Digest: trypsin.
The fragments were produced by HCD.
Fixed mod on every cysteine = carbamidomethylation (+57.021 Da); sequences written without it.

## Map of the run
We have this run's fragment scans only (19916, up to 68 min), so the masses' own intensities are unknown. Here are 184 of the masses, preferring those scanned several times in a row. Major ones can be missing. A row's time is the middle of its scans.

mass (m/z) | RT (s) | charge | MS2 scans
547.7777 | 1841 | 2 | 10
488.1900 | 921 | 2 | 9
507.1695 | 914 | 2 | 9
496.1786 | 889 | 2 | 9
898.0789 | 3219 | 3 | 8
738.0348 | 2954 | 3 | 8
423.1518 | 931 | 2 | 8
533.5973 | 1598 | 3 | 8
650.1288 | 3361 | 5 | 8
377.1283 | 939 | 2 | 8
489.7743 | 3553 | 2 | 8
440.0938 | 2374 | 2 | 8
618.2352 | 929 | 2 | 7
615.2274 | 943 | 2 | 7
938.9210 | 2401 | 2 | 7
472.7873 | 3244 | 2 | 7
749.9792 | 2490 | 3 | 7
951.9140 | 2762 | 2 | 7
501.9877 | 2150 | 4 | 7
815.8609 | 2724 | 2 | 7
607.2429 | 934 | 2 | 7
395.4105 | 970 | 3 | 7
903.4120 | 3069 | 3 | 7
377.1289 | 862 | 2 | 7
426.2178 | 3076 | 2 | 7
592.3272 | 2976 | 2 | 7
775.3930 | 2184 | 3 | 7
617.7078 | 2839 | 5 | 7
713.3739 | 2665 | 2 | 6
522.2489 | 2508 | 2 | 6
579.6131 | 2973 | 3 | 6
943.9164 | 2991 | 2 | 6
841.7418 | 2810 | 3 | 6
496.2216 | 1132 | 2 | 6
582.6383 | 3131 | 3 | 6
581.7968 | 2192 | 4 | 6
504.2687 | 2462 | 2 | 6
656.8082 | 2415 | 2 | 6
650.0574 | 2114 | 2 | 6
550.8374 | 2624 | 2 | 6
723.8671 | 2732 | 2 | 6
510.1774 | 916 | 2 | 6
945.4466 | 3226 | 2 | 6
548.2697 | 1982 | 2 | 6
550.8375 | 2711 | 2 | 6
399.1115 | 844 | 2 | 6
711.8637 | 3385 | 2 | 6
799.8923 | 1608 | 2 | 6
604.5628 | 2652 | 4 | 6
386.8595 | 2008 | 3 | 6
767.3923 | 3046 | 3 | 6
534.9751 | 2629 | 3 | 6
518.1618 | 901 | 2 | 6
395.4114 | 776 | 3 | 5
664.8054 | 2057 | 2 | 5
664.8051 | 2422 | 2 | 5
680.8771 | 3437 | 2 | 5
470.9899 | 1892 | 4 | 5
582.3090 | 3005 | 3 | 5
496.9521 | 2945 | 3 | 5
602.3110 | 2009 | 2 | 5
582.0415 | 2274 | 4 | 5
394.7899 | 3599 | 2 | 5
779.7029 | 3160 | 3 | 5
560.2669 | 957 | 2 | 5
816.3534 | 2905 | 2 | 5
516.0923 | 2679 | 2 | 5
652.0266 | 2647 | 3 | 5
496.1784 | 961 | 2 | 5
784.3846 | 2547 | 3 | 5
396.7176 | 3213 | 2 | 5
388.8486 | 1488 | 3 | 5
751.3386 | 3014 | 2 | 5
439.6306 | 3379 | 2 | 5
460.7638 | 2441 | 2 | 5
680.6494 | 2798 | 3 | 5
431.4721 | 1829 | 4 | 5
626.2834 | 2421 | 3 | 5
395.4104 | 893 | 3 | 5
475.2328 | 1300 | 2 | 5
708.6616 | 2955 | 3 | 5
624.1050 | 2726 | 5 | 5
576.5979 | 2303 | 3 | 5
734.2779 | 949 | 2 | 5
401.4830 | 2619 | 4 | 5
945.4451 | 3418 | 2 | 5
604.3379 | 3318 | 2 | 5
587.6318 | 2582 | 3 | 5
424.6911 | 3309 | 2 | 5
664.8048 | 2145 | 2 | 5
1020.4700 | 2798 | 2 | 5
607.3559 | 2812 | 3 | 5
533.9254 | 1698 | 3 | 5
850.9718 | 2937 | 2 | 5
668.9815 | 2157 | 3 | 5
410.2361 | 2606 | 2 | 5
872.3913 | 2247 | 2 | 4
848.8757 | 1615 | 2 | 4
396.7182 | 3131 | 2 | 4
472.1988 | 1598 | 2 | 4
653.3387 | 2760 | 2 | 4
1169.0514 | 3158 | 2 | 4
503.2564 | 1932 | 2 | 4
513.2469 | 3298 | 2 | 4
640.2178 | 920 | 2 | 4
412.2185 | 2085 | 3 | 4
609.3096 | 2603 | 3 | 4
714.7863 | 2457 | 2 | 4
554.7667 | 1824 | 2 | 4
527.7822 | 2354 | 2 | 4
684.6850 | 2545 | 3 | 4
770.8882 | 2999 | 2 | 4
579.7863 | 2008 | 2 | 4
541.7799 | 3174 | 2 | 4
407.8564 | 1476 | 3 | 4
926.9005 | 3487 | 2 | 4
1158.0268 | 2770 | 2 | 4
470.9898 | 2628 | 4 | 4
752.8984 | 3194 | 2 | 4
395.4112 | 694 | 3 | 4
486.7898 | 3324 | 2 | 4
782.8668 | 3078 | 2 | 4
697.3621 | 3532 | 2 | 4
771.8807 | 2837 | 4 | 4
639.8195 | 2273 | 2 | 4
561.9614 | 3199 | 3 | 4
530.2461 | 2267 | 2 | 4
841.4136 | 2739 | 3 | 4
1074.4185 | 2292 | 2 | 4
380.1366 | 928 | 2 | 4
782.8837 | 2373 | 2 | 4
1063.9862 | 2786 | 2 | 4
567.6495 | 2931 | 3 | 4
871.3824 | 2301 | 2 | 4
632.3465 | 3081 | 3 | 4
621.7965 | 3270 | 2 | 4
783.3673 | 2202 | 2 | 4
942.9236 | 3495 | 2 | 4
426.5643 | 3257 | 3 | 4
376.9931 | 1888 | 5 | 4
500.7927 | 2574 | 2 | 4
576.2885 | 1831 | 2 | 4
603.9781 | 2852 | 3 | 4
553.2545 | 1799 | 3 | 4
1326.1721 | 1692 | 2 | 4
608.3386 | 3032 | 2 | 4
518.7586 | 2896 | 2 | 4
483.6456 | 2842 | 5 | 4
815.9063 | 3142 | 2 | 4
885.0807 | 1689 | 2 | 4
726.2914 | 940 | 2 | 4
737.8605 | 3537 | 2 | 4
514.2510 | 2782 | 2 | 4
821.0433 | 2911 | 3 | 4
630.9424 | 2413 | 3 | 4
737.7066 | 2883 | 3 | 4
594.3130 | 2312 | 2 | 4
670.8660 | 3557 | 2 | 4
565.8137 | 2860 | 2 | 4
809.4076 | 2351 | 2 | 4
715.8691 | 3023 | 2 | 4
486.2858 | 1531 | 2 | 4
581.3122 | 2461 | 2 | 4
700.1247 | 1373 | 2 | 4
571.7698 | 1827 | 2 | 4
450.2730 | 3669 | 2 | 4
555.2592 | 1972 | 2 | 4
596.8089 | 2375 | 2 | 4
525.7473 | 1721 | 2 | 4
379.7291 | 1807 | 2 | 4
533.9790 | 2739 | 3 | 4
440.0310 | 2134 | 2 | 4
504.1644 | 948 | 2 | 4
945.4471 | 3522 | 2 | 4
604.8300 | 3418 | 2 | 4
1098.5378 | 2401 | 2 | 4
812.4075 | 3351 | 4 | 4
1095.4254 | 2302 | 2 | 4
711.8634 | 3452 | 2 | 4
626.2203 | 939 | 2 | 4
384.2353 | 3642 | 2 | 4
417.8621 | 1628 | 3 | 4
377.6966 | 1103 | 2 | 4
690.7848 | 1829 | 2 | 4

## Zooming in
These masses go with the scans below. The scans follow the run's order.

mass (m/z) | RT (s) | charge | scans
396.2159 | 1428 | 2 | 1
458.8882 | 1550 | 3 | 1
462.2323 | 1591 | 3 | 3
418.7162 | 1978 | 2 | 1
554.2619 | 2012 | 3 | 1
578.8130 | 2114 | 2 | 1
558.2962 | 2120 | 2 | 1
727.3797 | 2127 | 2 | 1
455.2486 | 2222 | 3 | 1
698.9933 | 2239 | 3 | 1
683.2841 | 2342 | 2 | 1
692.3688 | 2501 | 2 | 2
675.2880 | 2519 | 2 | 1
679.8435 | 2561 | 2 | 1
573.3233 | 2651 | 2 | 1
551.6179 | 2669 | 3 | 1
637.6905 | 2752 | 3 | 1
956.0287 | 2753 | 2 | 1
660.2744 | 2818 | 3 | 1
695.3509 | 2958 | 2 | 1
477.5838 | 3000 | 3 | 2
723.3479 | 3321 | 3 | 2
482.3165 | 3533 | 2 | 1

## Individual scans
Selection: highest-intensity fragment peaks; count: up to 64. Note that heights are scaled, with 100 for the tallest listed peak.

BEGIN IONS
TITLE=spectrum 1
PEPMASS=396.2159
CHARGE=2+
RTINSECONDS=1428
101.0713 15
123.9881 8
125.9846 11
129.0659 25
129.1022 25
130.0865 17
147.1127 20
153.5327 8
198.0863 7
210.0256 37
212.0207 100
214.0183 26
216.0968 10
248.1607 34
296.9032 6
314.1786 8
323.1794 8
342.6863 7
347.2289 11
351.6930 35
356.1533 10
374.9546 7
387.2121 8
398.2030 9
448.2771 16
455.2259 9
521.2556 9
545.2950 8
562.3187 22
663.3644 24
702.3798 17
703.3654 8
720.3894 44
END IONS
First choice: AGTNTVTK, confident
Peaks accounted for:
ion	m/z
y1+ +K	147.1127
y2+ +T	248.1607
y3+ +V	347.2289
y4+ +T	448.2771
y5+ +N	562.3187
y6+ +T	663.3644
y7+ +G	720.3894
b2+ +AG	129.0659
y1-H2O+	129.1022
y1-NH3+	130.0865
y5-NH3+	545.2950
y6-H2O++	323.1794
y7-H2O+	702.3798
y7-NH3+	703.3654
y7-H2O++	351.6930
a2+	101.0713
precursor-H2O++	387.2121
int(TN-H2O)	198.0863
int(TN)	216.0968

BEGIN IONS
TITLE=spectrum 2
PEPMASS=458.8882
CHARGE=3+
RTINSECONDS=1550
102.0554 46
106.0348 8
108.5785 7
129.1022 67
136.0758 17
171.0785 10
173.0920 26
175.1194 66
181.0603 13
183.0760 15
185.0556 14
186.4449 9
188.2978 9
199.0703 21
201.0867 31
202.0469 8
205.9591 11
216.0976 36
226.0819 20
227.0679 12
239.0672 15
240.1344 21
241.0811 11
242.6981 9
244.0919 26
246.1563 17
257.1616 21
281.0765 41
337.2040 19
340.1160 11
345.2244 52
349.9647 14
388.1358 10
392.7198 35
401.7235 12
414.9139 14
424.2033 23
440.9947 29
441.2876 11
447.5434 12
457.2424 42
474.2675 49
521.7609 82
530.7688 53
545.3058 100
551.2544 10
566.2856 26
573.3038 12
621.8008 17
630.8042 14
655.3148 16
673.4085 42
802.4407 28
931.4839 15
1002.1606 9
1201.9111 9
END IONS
First choice: NEAEEEKAEVAR, confident
Peaks accounted for:
ion	m/z
y1+ +R	175.1194
y2+ +A	246.1563
y3+ +V	345.2244
y4+ +E	474.2675
y5+ +A	545.3058
y6+ +K	673.4085
y6++	337.2040
y7+ +E	802.4407
y7++	401.7235
y8+ +E	931.4839
y9++ +E	530.7688
y10++ +A	566.2856
y11++ +E	630.8042
b2+ +NE	244.0919
y4-NH3+	457.2424
y7-H2O++	392.7198
y9-H2O++	521.7609
y11-H2O++	621.8008
b2-H2O+	226.0819
b2-NH3+	227.0679
a2+	216.0976
int(EA-CO)	173.0920
int(EA-H2O)	183.0760
int(EA)	201.0867
int(EEE)	388.1358
E immonium	102.0554

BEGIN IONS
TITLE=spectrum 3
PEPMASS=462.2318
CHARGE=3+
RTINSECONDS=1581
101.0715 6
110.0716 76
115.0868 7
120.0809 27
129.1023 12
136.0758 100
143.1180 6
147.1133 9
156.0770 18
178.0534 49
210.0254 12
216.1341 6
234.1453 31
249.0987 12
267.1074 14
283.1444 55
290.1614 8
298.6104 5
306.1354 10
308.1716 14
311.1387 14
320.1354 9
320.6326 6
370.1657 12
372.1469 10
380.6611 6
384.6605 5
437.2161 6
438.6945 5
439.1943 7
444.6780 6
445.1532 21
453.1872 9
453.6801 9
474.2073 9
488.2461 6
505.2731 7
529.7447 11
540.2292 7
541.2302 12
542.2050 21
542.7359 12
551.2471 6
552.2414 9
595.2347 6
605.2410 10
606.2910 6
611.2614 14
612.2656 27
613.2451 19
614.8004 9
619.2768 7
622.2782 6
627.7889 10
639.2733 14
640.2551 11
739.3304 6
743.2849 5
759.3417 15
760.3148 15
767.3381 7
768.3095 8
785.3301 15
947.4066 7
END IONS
First choice: LGIHEDSQNR(cit)SK, possible
Peaks accounted for:
ion	m/z
y1+ +K	147.1133
y2+ +S	234.1453
y4+ +NR(cit)	505.2731
y9++	551.2471
y1-H2O+	129.1023
y2-H2O+	216.1341
y4-NH3+	488.2461
y8-NH3+	947.4066
y8-NH3++	474.2073
y9-NH3++	542.7359
y11-NH3++	627.7889
a2+	143.1180
int(GIH)	308.1716
int(GIHE)	437.2161
Q immonium	101.0715
H immonium	110.0716

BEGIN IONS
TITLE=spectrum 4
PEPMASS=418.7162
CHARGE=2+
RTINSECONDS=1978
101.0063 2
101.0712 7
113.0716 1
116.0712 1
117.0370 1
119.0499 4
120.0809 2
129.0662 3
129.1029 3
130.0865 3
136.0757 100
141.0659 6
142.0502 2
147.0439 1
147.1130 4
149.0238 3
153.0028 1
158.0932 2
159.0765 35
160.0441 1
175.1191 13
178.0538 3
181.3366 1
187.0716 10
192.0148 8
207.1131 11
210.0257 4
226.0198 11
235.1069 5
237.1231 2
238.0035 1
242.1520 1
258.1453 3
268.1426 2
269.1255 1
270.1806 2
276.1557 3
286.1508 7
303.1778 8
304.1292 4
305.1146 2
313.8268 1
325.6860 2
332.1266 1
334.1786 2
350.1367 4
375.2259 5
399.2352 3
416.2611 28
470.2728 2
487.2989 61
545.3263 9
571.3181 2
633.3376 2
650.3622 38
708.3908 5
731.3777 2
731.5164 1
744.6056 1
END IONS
First choice: DAYALQR, confident
Peaks accounted for:
ion	m/z
y1+ +R	175.1191
y2+ +Q	303.1778
y3+ +L	416.2611
y4+ +A	487.2989
y5+ +Y	650.3622
y5++	325.6860
b2+ +DA	187.0716
b3+ +Y	350.1367
y1-NH3+	158.0932
y2-NH3+	286.1508
y3-NH3+	399.2352
y4-NH3+	470.2728
y5-NH3+	633.3376
b3-H2O+	332.1266
a2+	159.0765
int(AY-CO)	207.1131
int(AY)	235.1069
int(LQ)	242.1520
Q immonium	101.0712
Y immonium	136.0757

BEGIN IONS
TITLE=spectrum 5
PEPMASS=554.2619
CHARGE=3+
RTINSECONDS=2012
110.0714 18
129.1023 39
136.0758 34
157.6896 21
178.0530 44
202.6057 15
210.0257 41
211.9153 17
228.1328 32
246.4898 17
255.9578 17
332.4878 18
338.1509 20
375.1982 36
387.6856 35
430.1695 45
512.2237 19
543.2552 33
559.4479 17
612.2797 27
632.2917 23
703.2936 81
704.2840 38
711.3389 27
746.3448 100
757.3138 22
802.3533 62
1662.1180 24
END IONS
First choice: YEHLCVINEQNNK, confident
Peaks accounted for:
ion	m/z
y3+ +NNK	375.1982
y5+ +EQ	632.2917
y6+ +N	746.3448
b3+ +YEH	430.1695
b4+ +L	543.2552
b5+ +C	703.2936
b6+ +V	802.3533
y1-H2O+	129.1023
int(IN)	228.1328
H immonium	110.0714
Y immonium	136.0758

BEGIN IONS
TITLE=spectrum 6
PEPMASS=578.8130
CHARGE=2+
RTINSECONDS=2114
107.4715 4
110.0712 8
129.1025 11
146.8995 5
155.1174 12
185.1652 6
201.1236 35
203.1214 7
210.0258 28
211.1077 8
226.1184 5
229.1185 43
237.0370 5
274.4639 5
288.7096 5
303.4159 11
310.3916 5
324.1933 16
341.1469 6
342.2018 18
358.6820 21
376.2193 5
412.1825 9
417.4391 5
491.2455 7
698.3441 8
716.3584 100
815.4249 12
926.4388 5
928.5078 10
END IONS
First choice: EVLVPQDASAK, confident
Peaks accounted for:
ion	m/z
y4+	376.2193
y5+ +D	491.2455
y7+ +PQ	716.3584
y7++	358.6820
y8+ +V	815.4249
y9+ +L	928.5078
b2+ +EV	229.1185
b3+ +L	342.2018
y1-H2O+	129.1025
y7-H2O+	698.3441
b2-H2O+	211.1077
b3-H2O+	324.1933
a2+	201.1236
int(PQ)	226.1184
int(PQD)	341.1469
int(PQDA)	412.1825

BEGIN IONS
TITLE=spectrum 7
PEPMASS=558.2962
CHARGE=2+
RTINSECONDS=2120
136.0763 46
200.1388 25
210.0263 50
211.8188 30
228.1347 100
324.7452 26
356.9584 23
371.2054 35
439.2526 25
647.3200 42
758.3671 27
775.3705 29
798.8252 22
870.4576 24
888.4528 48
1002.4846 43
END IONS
First choice: LNLQEFHSK, confident
Peaks accounted for:
ion	m/z
y3+ +HSK	371.2054
y5+ +EF	647.3200
y6+ +Q	775.3705
y7+ +L	888.4528
y8+ +N	1002.4846
b2+ +LN	228.1347
y7-H2O+	870.4576
a2+	200.1388

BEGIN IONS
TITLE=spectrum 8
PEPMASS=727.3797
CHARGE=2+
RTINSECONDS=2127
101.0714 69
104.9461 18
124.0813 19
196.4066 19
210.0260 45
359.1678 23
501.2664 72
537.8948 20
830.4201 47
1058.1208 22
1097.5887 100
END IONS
First choice: EVQPAVTVEPQEK, probable
Peaks accounted for:
ion	m/z
y4+	501.2664
y7+ +TVE	830.4201
y10+ +PAV	1097.5887
Q immonium	101.0714

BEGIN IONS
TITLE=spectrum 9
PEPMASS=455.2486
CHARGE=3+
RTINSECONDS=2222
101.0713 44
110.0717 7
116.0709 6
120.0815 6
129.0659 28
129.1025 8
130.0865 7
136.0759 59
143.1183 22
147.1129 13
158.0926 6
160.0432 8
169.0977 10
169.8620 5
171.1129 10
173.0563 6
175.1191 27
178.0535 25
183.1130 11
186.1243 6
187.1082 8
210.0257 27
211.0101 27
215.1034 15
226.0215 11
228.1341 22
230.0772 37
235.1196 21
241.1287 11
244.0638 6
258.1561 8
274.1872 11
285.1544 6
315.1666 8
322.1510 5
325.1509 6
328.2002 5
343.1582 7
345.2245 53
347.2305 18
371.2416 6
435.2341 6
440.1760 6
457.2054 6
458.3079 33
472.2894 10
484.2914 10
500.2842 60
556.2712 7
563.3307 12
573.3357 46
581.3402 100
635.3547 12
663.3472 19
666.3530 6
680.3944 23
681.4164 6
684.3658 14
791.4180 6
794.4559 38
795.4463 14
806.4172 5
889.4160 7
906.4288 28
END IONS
First choice: TRIEYQDIAVR, confident
Peaks accounted for:
ion	m/z
y1+ +R	175.1191
y2+ +V	274.1872
y3+ +A	345.2245
y4+ +I	458.3079
y5+ +D	573.3357
b2+ +TR	258.1561
b3+ +I	371.2416
b3++	186.1243
b4+ +E	500.2842
b5+ +Y	663.3472
b7+ +QD	906.4288
y1-NH3+	158.0926
y3-NH3+	328.2002
y6-NH3+	684.3658
b2-NH3+	241.1287
a4+	472.2894
a5+	635.3547
Q immonium	101.0713
Y immonium	136.0759

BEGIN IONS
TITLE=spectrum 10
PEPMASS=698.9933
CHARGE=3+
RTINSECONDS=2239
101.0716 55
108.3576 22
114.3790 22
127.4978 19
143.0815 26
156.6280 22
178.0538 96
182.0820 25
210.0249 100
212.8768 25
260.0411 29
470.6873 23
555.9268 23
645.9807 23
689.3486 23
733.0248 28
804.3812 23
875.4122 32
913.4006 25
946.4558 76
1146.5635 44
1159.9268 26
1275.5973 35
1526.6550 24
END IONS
First choice: AAQDEAYAESLAADQEKER, probable
Peaks accounted for:
ion	m/z
y5+	689.3486
y6+ +D	804.3812
y7+ +A	875.4122
y8+ +A	946.4558
y10+ +SL	1146.5635
y11+ +E	1275.5973
b2+ +AA	143.0815

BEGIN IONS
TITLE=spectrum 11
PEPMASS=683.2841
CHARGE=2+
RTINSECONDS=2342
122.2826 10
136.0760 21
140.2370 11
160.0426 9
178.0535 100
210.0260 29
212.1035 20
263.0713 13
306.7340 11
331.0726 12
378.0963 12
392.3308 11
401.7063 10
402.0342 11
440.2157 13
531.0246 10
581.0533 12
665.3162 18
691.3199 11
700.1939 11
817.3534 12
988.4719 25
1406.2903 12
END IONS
First choice: M(ox)DDPTVNWDEK, possible
Peaks accounted for:
ion	m/z
y8+	988.4719
b2+ +M(ox)D	263.0713
b3+ +D	378.0963

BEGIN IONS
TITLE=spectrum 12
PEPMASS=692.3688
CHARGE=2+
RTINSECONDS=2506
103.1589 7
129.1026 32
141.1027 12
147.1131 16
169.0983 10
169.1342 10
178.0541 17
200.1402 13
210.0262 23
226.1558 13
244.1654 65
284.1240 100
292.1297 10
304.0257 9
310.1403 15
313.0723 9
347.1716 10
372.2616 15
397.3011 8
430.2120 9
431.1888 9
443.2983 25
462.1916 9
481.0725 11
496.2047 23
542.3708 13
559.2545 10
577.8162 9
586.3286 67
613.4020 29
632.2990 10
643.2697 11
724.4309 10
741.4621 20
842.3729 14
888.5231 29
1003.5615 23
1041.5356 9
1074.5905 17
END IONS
First choice: (pyro)-QTPADFQAVAKPK, confident
Peaks accounted for:
ion	m/z
y1+ +K	147.1131
y2+ +P	244.1654
y3+ +K	372.2616
y4+ +A	443.2983
y5+ +V	542.3708
y6+ +A	613.4020
y7+ +Q	741.4621
y8+ +F	888.5231
y9+ +D	1003.5615
y10+ +A	1074.5905
y11++ +P	586.3286
b3+ +(pyro)-QTP	310.1403
b5+ +AD	496.2047
b6+ +F	643.2697
b8+ +QA	842.3729
y1-H2O+	129.1026
y2-H2O+	226.1558
y7-NH3+	724.4309
y11-NH3++	577.8162
b3-H2O+	292.1297
int(PA-CO)	141.1027
int(PA)	169.0983
int(AK)	200.1402
int(PAD)	284.1240
int(FQA)	347.1716
int(PADFQ)	559.2545

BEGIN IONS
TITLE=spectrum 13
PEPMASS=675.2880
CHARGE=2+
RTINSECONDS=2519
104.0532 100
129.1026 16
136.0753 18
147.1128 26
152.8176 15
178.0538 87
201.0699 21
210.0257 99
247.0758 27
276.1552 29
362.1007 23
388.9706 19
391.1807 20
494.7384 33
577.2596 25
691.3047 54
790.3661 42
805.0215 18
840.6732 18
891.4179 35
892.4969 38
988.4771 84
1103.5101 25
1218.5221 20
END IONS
First choice: MDDPTVNWDEK, confident
Peaks accounted for:
ion	m/z
y1+ +K	147.1128
y2+ +E	276.1552
y3+ +D	391.1807
y4+ +W	577.2596
y5+ +N	691.3047
y6+ +V	790.3661
y7+ +T	891.4179
y8+ +P	988.4771
y8++	494.7384
y9+ +D	1103.5101
y10+ +D	1218.5221
b2+ +MD	247.0758
b3+ +D	362.1007
y1-H2O+	129.1026
M immonium	104.0532

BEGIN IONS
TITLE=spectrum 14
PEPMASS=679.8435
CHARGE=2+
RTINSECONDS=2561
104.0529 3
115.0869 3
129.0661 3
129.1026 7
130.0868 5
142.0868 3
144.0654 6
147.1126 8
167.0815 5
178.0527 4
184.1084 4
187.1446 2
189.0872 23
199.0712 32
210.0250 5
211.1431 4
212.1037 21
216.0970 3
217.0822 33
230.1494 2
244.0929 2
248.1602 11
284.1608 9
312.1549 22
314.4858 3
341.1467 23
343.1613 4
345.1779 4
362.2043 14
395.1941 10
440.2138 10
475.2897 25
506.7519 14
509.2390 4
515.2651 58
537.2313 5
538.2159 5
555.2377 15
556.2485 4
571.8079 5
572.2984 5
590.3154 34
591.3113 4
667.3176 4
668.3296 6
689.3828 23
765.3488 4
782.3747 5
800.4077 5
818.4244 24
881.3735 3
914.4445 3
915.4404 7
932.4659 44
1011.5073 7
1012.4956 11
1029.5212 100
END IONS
First choice: DTLPNEVDLNTK, confident
Peaks accounted for:
ion	m/z
y1+ +K	147.1126
y2+ +T	248.1602
y3+ +N	362.2043
y4+ +L	475.2897
y5+ +D	590.3154
y6+ +V	689.3828
y7+ +E	818.4244
y8+ +N	932.4659
y9+ +P	1029.5212
y9++	515.2651
y10++ +L	571.8079
b2+ +DT	217.0822
y1-H2O+	129.1026
y1-NH3+	130.0868
y2-H2O+	230.1494
y3-NH3+	345.1779
y5-H2O+	572.2984
y7-H2O+	800.4077
y8-NH3+	915.4404
y9-H2O+	1011.5073
y9-NH3+	1012.4956
y9-NH3++	506.7519
b2-H2O+	199.0712
b3-H2O+	312.1549
a2+	189.0872
int(PN-CO)	184.1084
int(LP)	211.1431
int(PN)	212.1037
int(NT)	216.0970
int(NE)	244.0929
int(PNE)	341.1467
int(NEV)	343.1613
int(PNEV)	440.2138
int(PNEVD)	555.2377
int(PNEVDL)	668.3296

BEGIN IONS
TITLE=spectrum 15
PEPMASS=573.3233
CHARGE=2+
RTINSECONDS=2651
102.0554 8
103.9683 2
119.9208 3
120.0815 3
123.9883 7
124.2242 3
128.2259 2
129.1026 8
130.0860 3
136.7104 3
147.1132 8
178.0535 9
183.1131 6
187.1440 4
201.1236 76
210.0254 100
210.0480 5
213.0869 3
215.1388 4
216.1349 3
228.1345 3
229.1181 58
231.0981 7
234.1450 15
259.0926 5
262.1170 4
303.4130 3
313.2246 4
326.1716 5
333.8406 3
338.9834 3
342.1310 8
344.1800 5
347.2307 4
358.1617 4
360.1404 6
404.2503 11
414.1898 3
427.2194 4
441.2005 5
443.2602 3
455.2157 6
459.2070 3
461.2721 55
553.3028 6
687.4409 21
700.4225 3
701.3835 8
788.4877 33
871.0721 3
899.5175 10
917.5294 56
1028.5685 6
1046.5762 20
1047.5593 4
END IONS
First choice: VEETLIGGLSK, confident
Peaks accounted for:
ion	m/z
y1+ +K	147.1132
y2+ +S	234.1450
y3+ +L	347.2307
y4+ +G	404.2503
y5+ +G	461.2721
y7+ +LI	687.4409
y8+ +T	788.4877
y9+ +E	917.5294
y10+ +E	1046.5762
b2+ +VE	229.1181
b3+ +E	358.1617
b4+ +T	459.2070
y1-H2O+	129.1026
y1-NH3+	130.0860
y2-H2O+	216.1349
y5-H2O+	443.2602
y9-H2O+	899.5175
y10-H2O+	1028.5685
b4-H2O+	441.2005
a2+	201.1236
int(TL-CO)	187.1440
int(ET-H2O)	213.0869
int(TL)	215.1388
int(IGG)	228.1345
int(ET)	231.0981
int(EE)	259.0926
int(ETL-H2O)	326.1716
int(EET-H2O)	342.1310
int(ETL)	344.1800
int(EET)	360.1404
E immonium	102.0554

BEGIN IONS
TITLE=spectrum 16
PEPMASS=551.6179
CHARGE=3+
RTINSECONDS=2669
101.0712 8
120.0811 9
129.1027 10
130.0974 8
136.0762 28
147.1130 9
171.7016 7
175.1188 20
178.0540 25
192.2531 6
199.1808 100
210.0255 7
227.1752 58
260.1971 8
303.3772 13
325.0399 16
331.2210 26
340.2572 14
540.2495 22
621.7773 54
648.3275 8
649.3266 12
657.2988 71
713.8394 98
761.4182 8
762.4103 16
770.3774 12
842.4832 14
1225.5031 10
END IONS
First choice: LLLAYGGQEFDDRR, confident
Peaks accounted for:
ion	m/z
y1+ +R	175.1188
y2+ +R	331.2210
y9++	540.2495
y10++ +Y	621.7773
y11++ +A	657.2988
y12++ +L	713.8394
y13++ +L	770.3774
b2+ +LL	227.1752
b3+ +L	340.2572
y10-NH3+	1225.5031
a2+	199.1808
Q immonium	101.0712
F immonium	120.0811
Y immonium	136.0762

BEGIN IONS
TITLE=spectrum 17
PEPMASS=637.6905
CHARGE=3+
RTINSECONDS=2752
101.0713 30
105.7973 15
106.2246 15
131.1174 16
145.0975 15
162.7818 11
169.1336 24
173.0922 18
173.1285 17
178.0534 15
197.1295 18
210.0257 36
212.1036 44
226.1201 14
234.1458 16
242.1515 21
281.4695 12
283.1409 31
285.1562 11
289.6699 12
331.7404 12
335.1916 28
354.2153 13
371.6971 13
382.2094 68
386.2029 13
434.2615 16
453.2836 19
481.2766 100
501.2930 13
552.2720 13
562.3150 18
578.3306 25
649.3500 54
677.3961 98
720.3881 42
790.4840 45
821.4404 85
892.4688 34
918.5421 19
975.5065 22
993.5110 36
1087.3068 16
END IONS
First choice: VPNAVPVLQTATASQVTSK, confident
Peaks accounted for:
ion	m/z
y2+ +SK	234.1458
y3+ +T	335.1916
y4+ +V	434.2615
y5+ +Q	562.3150
y6+ +S	649.3500
y7+ +A	720.3881
y8+ +T	821.4404
y9+ +A	892.4688
y10+ +T	993.5110
b2+ +VP	197.1295
b4+ +NA	382.2094
b5+ +V	481.2766
b6+ +P	578.3306
b7+ +V	677.3961
b8+ +L	790.4840
b9+ +Q	918.5421
y10-H2O+	975.5065
a2+	169.1336
a4+	354.2153
a5+	453.2836
int(TA-CO)	145.0975
int(TA)	173.0922
int(PN)	212.1036
int(LQ)	242.1515
int(PNA)	283.1409
int(NAV)	285.1562
int(ASQV)	386.2029
Q immonium	101.0713

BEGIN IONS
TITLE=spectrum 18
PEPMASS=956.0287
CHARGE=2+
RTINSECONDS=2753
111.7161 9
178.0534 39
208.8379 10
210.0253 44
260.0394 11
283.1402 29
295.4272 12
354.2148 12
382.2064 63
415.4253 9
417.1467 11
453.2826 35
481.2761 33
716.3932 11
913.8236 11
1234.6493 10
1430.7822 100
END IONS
First choice: VPNAVPVLQTATASQVTSK, possible
Peaks accounted for:
ion	m/z
y12+	1234.6493
y14+ +PV	1430.7822
b4+	382.2064
b5+ +V	481.2761
a4+	354.2148
a5+	453.2826
int(PNA)	283.1402

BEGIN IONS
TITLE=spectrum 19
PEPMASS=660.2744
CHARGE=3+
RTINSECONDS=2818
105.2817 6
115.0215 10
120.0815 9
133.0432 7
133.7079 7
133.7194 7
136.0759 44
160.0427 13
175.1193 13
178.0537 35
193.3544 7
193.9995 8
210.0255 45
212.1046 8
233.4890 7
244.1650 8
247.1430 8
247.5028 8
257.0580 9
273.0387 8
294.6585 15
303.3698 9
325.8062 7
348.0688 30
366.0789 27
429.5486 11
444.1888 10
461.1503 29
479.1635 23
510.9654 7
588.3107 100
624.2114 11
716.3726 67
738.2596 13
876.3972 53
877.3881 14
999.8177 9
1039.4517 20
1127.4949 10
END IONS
First choice: unidentified

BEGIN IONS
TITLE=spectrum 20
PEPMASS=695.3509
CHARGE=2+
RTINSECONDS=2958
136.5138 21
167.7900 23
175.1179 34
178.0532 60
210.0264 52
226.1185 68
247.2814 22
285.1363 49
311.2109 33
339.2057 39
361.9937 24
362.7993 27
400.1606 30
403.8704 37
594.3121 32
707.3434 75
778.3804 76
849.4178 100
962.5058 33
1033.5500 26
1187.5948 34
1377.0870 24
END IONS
First choice: MAPGALAAGVFNDR, confident
Peaks accounted for:
ion	m/z
y1+ +R	175.1179
y6+	707.3434
y7+ +A	778.3804
y8+ +A	849.4178
y9+ +L	962.5058
y10+ +A	1033.5500
y12+ +PG	1187.5948
y12++	594.3121
int(APG)	226.1185

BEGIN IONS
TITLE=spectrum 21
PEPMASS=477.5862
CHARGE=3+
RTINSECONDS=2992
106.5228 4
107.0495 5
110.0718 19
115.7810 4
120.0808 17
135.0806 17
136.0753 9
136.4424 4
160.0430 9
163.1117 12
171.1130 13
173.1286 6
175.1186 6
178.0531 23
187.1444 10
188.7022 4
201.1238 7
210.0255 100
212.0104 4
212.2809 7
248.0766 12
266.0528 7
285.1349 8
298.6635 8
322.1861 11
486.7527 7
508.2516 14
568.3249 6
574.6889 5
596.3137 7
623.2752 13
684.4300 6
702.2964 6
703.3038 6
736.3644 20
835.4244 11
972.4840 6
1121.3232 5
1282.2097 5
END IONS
First choice: PTIFHVIDGEFR, confident
Peaks accounted for:
ion	m/z
y1+ +R	175.1186
y2+ +F	322.1861
y4+ +GE	508.2516
y5+ +D	623.2752
y6+ +I	736.3644
y7+ +V	835.4244
y8+ +H	972.4840
y8++	486.7527
b5+	596.3137
b5++	298.6635
a2+	171.1130
a5+	568.3249
H immonium	110.0718
F immonium	120.0808

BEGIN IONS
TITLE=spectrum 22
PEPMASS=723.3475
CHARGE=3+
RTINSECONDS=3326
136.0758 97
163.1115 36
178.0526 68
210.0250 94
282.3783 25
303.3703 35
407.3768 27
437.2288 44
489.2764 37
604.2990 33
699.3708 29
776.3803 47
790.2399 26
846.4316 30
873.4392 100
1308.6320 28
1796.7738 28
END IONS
First choice: LPELM(ox)VFGNDYPTADGTGVR, probable
Peaks accounted for:
ion	m/z
y5+	489.2764
y6+ +D	604.2990
y8+ +TA	776.3803
y9+ +P	873.4392
y9++	437.2288
b6+	699.3708
b7+ +F	846.4316
Y immonium	136.0758

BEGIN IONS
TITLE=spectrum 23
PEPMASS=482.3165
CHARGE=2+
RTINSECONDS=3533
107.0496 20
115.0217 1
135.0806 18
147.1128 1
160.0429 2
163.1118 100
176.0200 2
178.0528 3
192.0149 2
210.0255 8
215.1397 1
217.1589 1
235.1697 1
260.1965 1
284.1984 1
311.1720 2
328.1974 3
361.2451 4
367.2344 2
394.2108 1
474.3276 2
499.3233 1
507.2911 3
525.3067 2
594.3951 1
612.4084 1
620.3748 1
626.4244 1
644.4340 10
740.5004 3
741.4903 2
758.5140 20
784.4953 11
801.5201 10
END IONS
First choice: TLKFLTLK, likely
Peaks accounted for:
ion	m/z
y1+ +K	147.1128
y2+ +L	260.1965
y3+ +T	361.2451
y4+ +L	474.3276
b2+ +TL	215.1397

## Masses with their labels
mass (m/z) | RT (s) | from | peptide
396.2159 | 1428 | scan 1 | AGTNTVTK
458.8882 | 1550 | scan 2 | NEAEEEKAEVAR
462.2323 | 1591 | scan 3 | LGIHEDSQNR(cit)SK (uncertain)
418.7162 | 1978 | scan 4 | DAYALQR
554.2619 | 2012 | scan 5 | YEHLCVINEQNNK
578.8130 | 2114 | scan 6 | EVLVPQDASAK
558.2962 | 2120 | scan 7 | LNLQEFHSK
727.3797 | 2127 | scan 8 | EVQPAVTVEPQEK
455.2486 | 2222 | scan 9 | TRIEYQDIAVR
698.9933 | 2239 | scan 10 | AAQDEAYAESLAADQEKER
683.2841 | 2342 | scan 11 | M(ox)DDPTVNWDEK (uncertain)
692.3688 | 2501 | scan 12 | (pyro)-QTPADFQAVAKPK
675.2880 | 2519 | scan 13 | MDDPTVNWDEK
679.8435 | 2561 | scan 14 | DTLPNEVDLNTK
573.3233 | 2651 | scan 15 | VEETLIGGLSK
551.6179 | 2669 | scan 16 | LLLAYGGQEFDDRR
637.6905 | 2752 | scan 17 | VPNAVPVLQTATASQVTSK
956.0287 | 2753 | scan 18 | VPNAVPVLQTATASQVTSK (uncertain)
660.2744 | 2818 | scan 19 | unlabelled
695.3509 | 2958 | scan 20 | MAPGALAAGVFNDR
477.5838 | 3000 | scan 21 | PTIFHVIDGEFR
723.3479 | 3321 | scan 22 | LPELM(ox)VFGNDYPTADGTGVR
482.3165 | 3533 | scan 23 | TLKFLTLK (uncertain)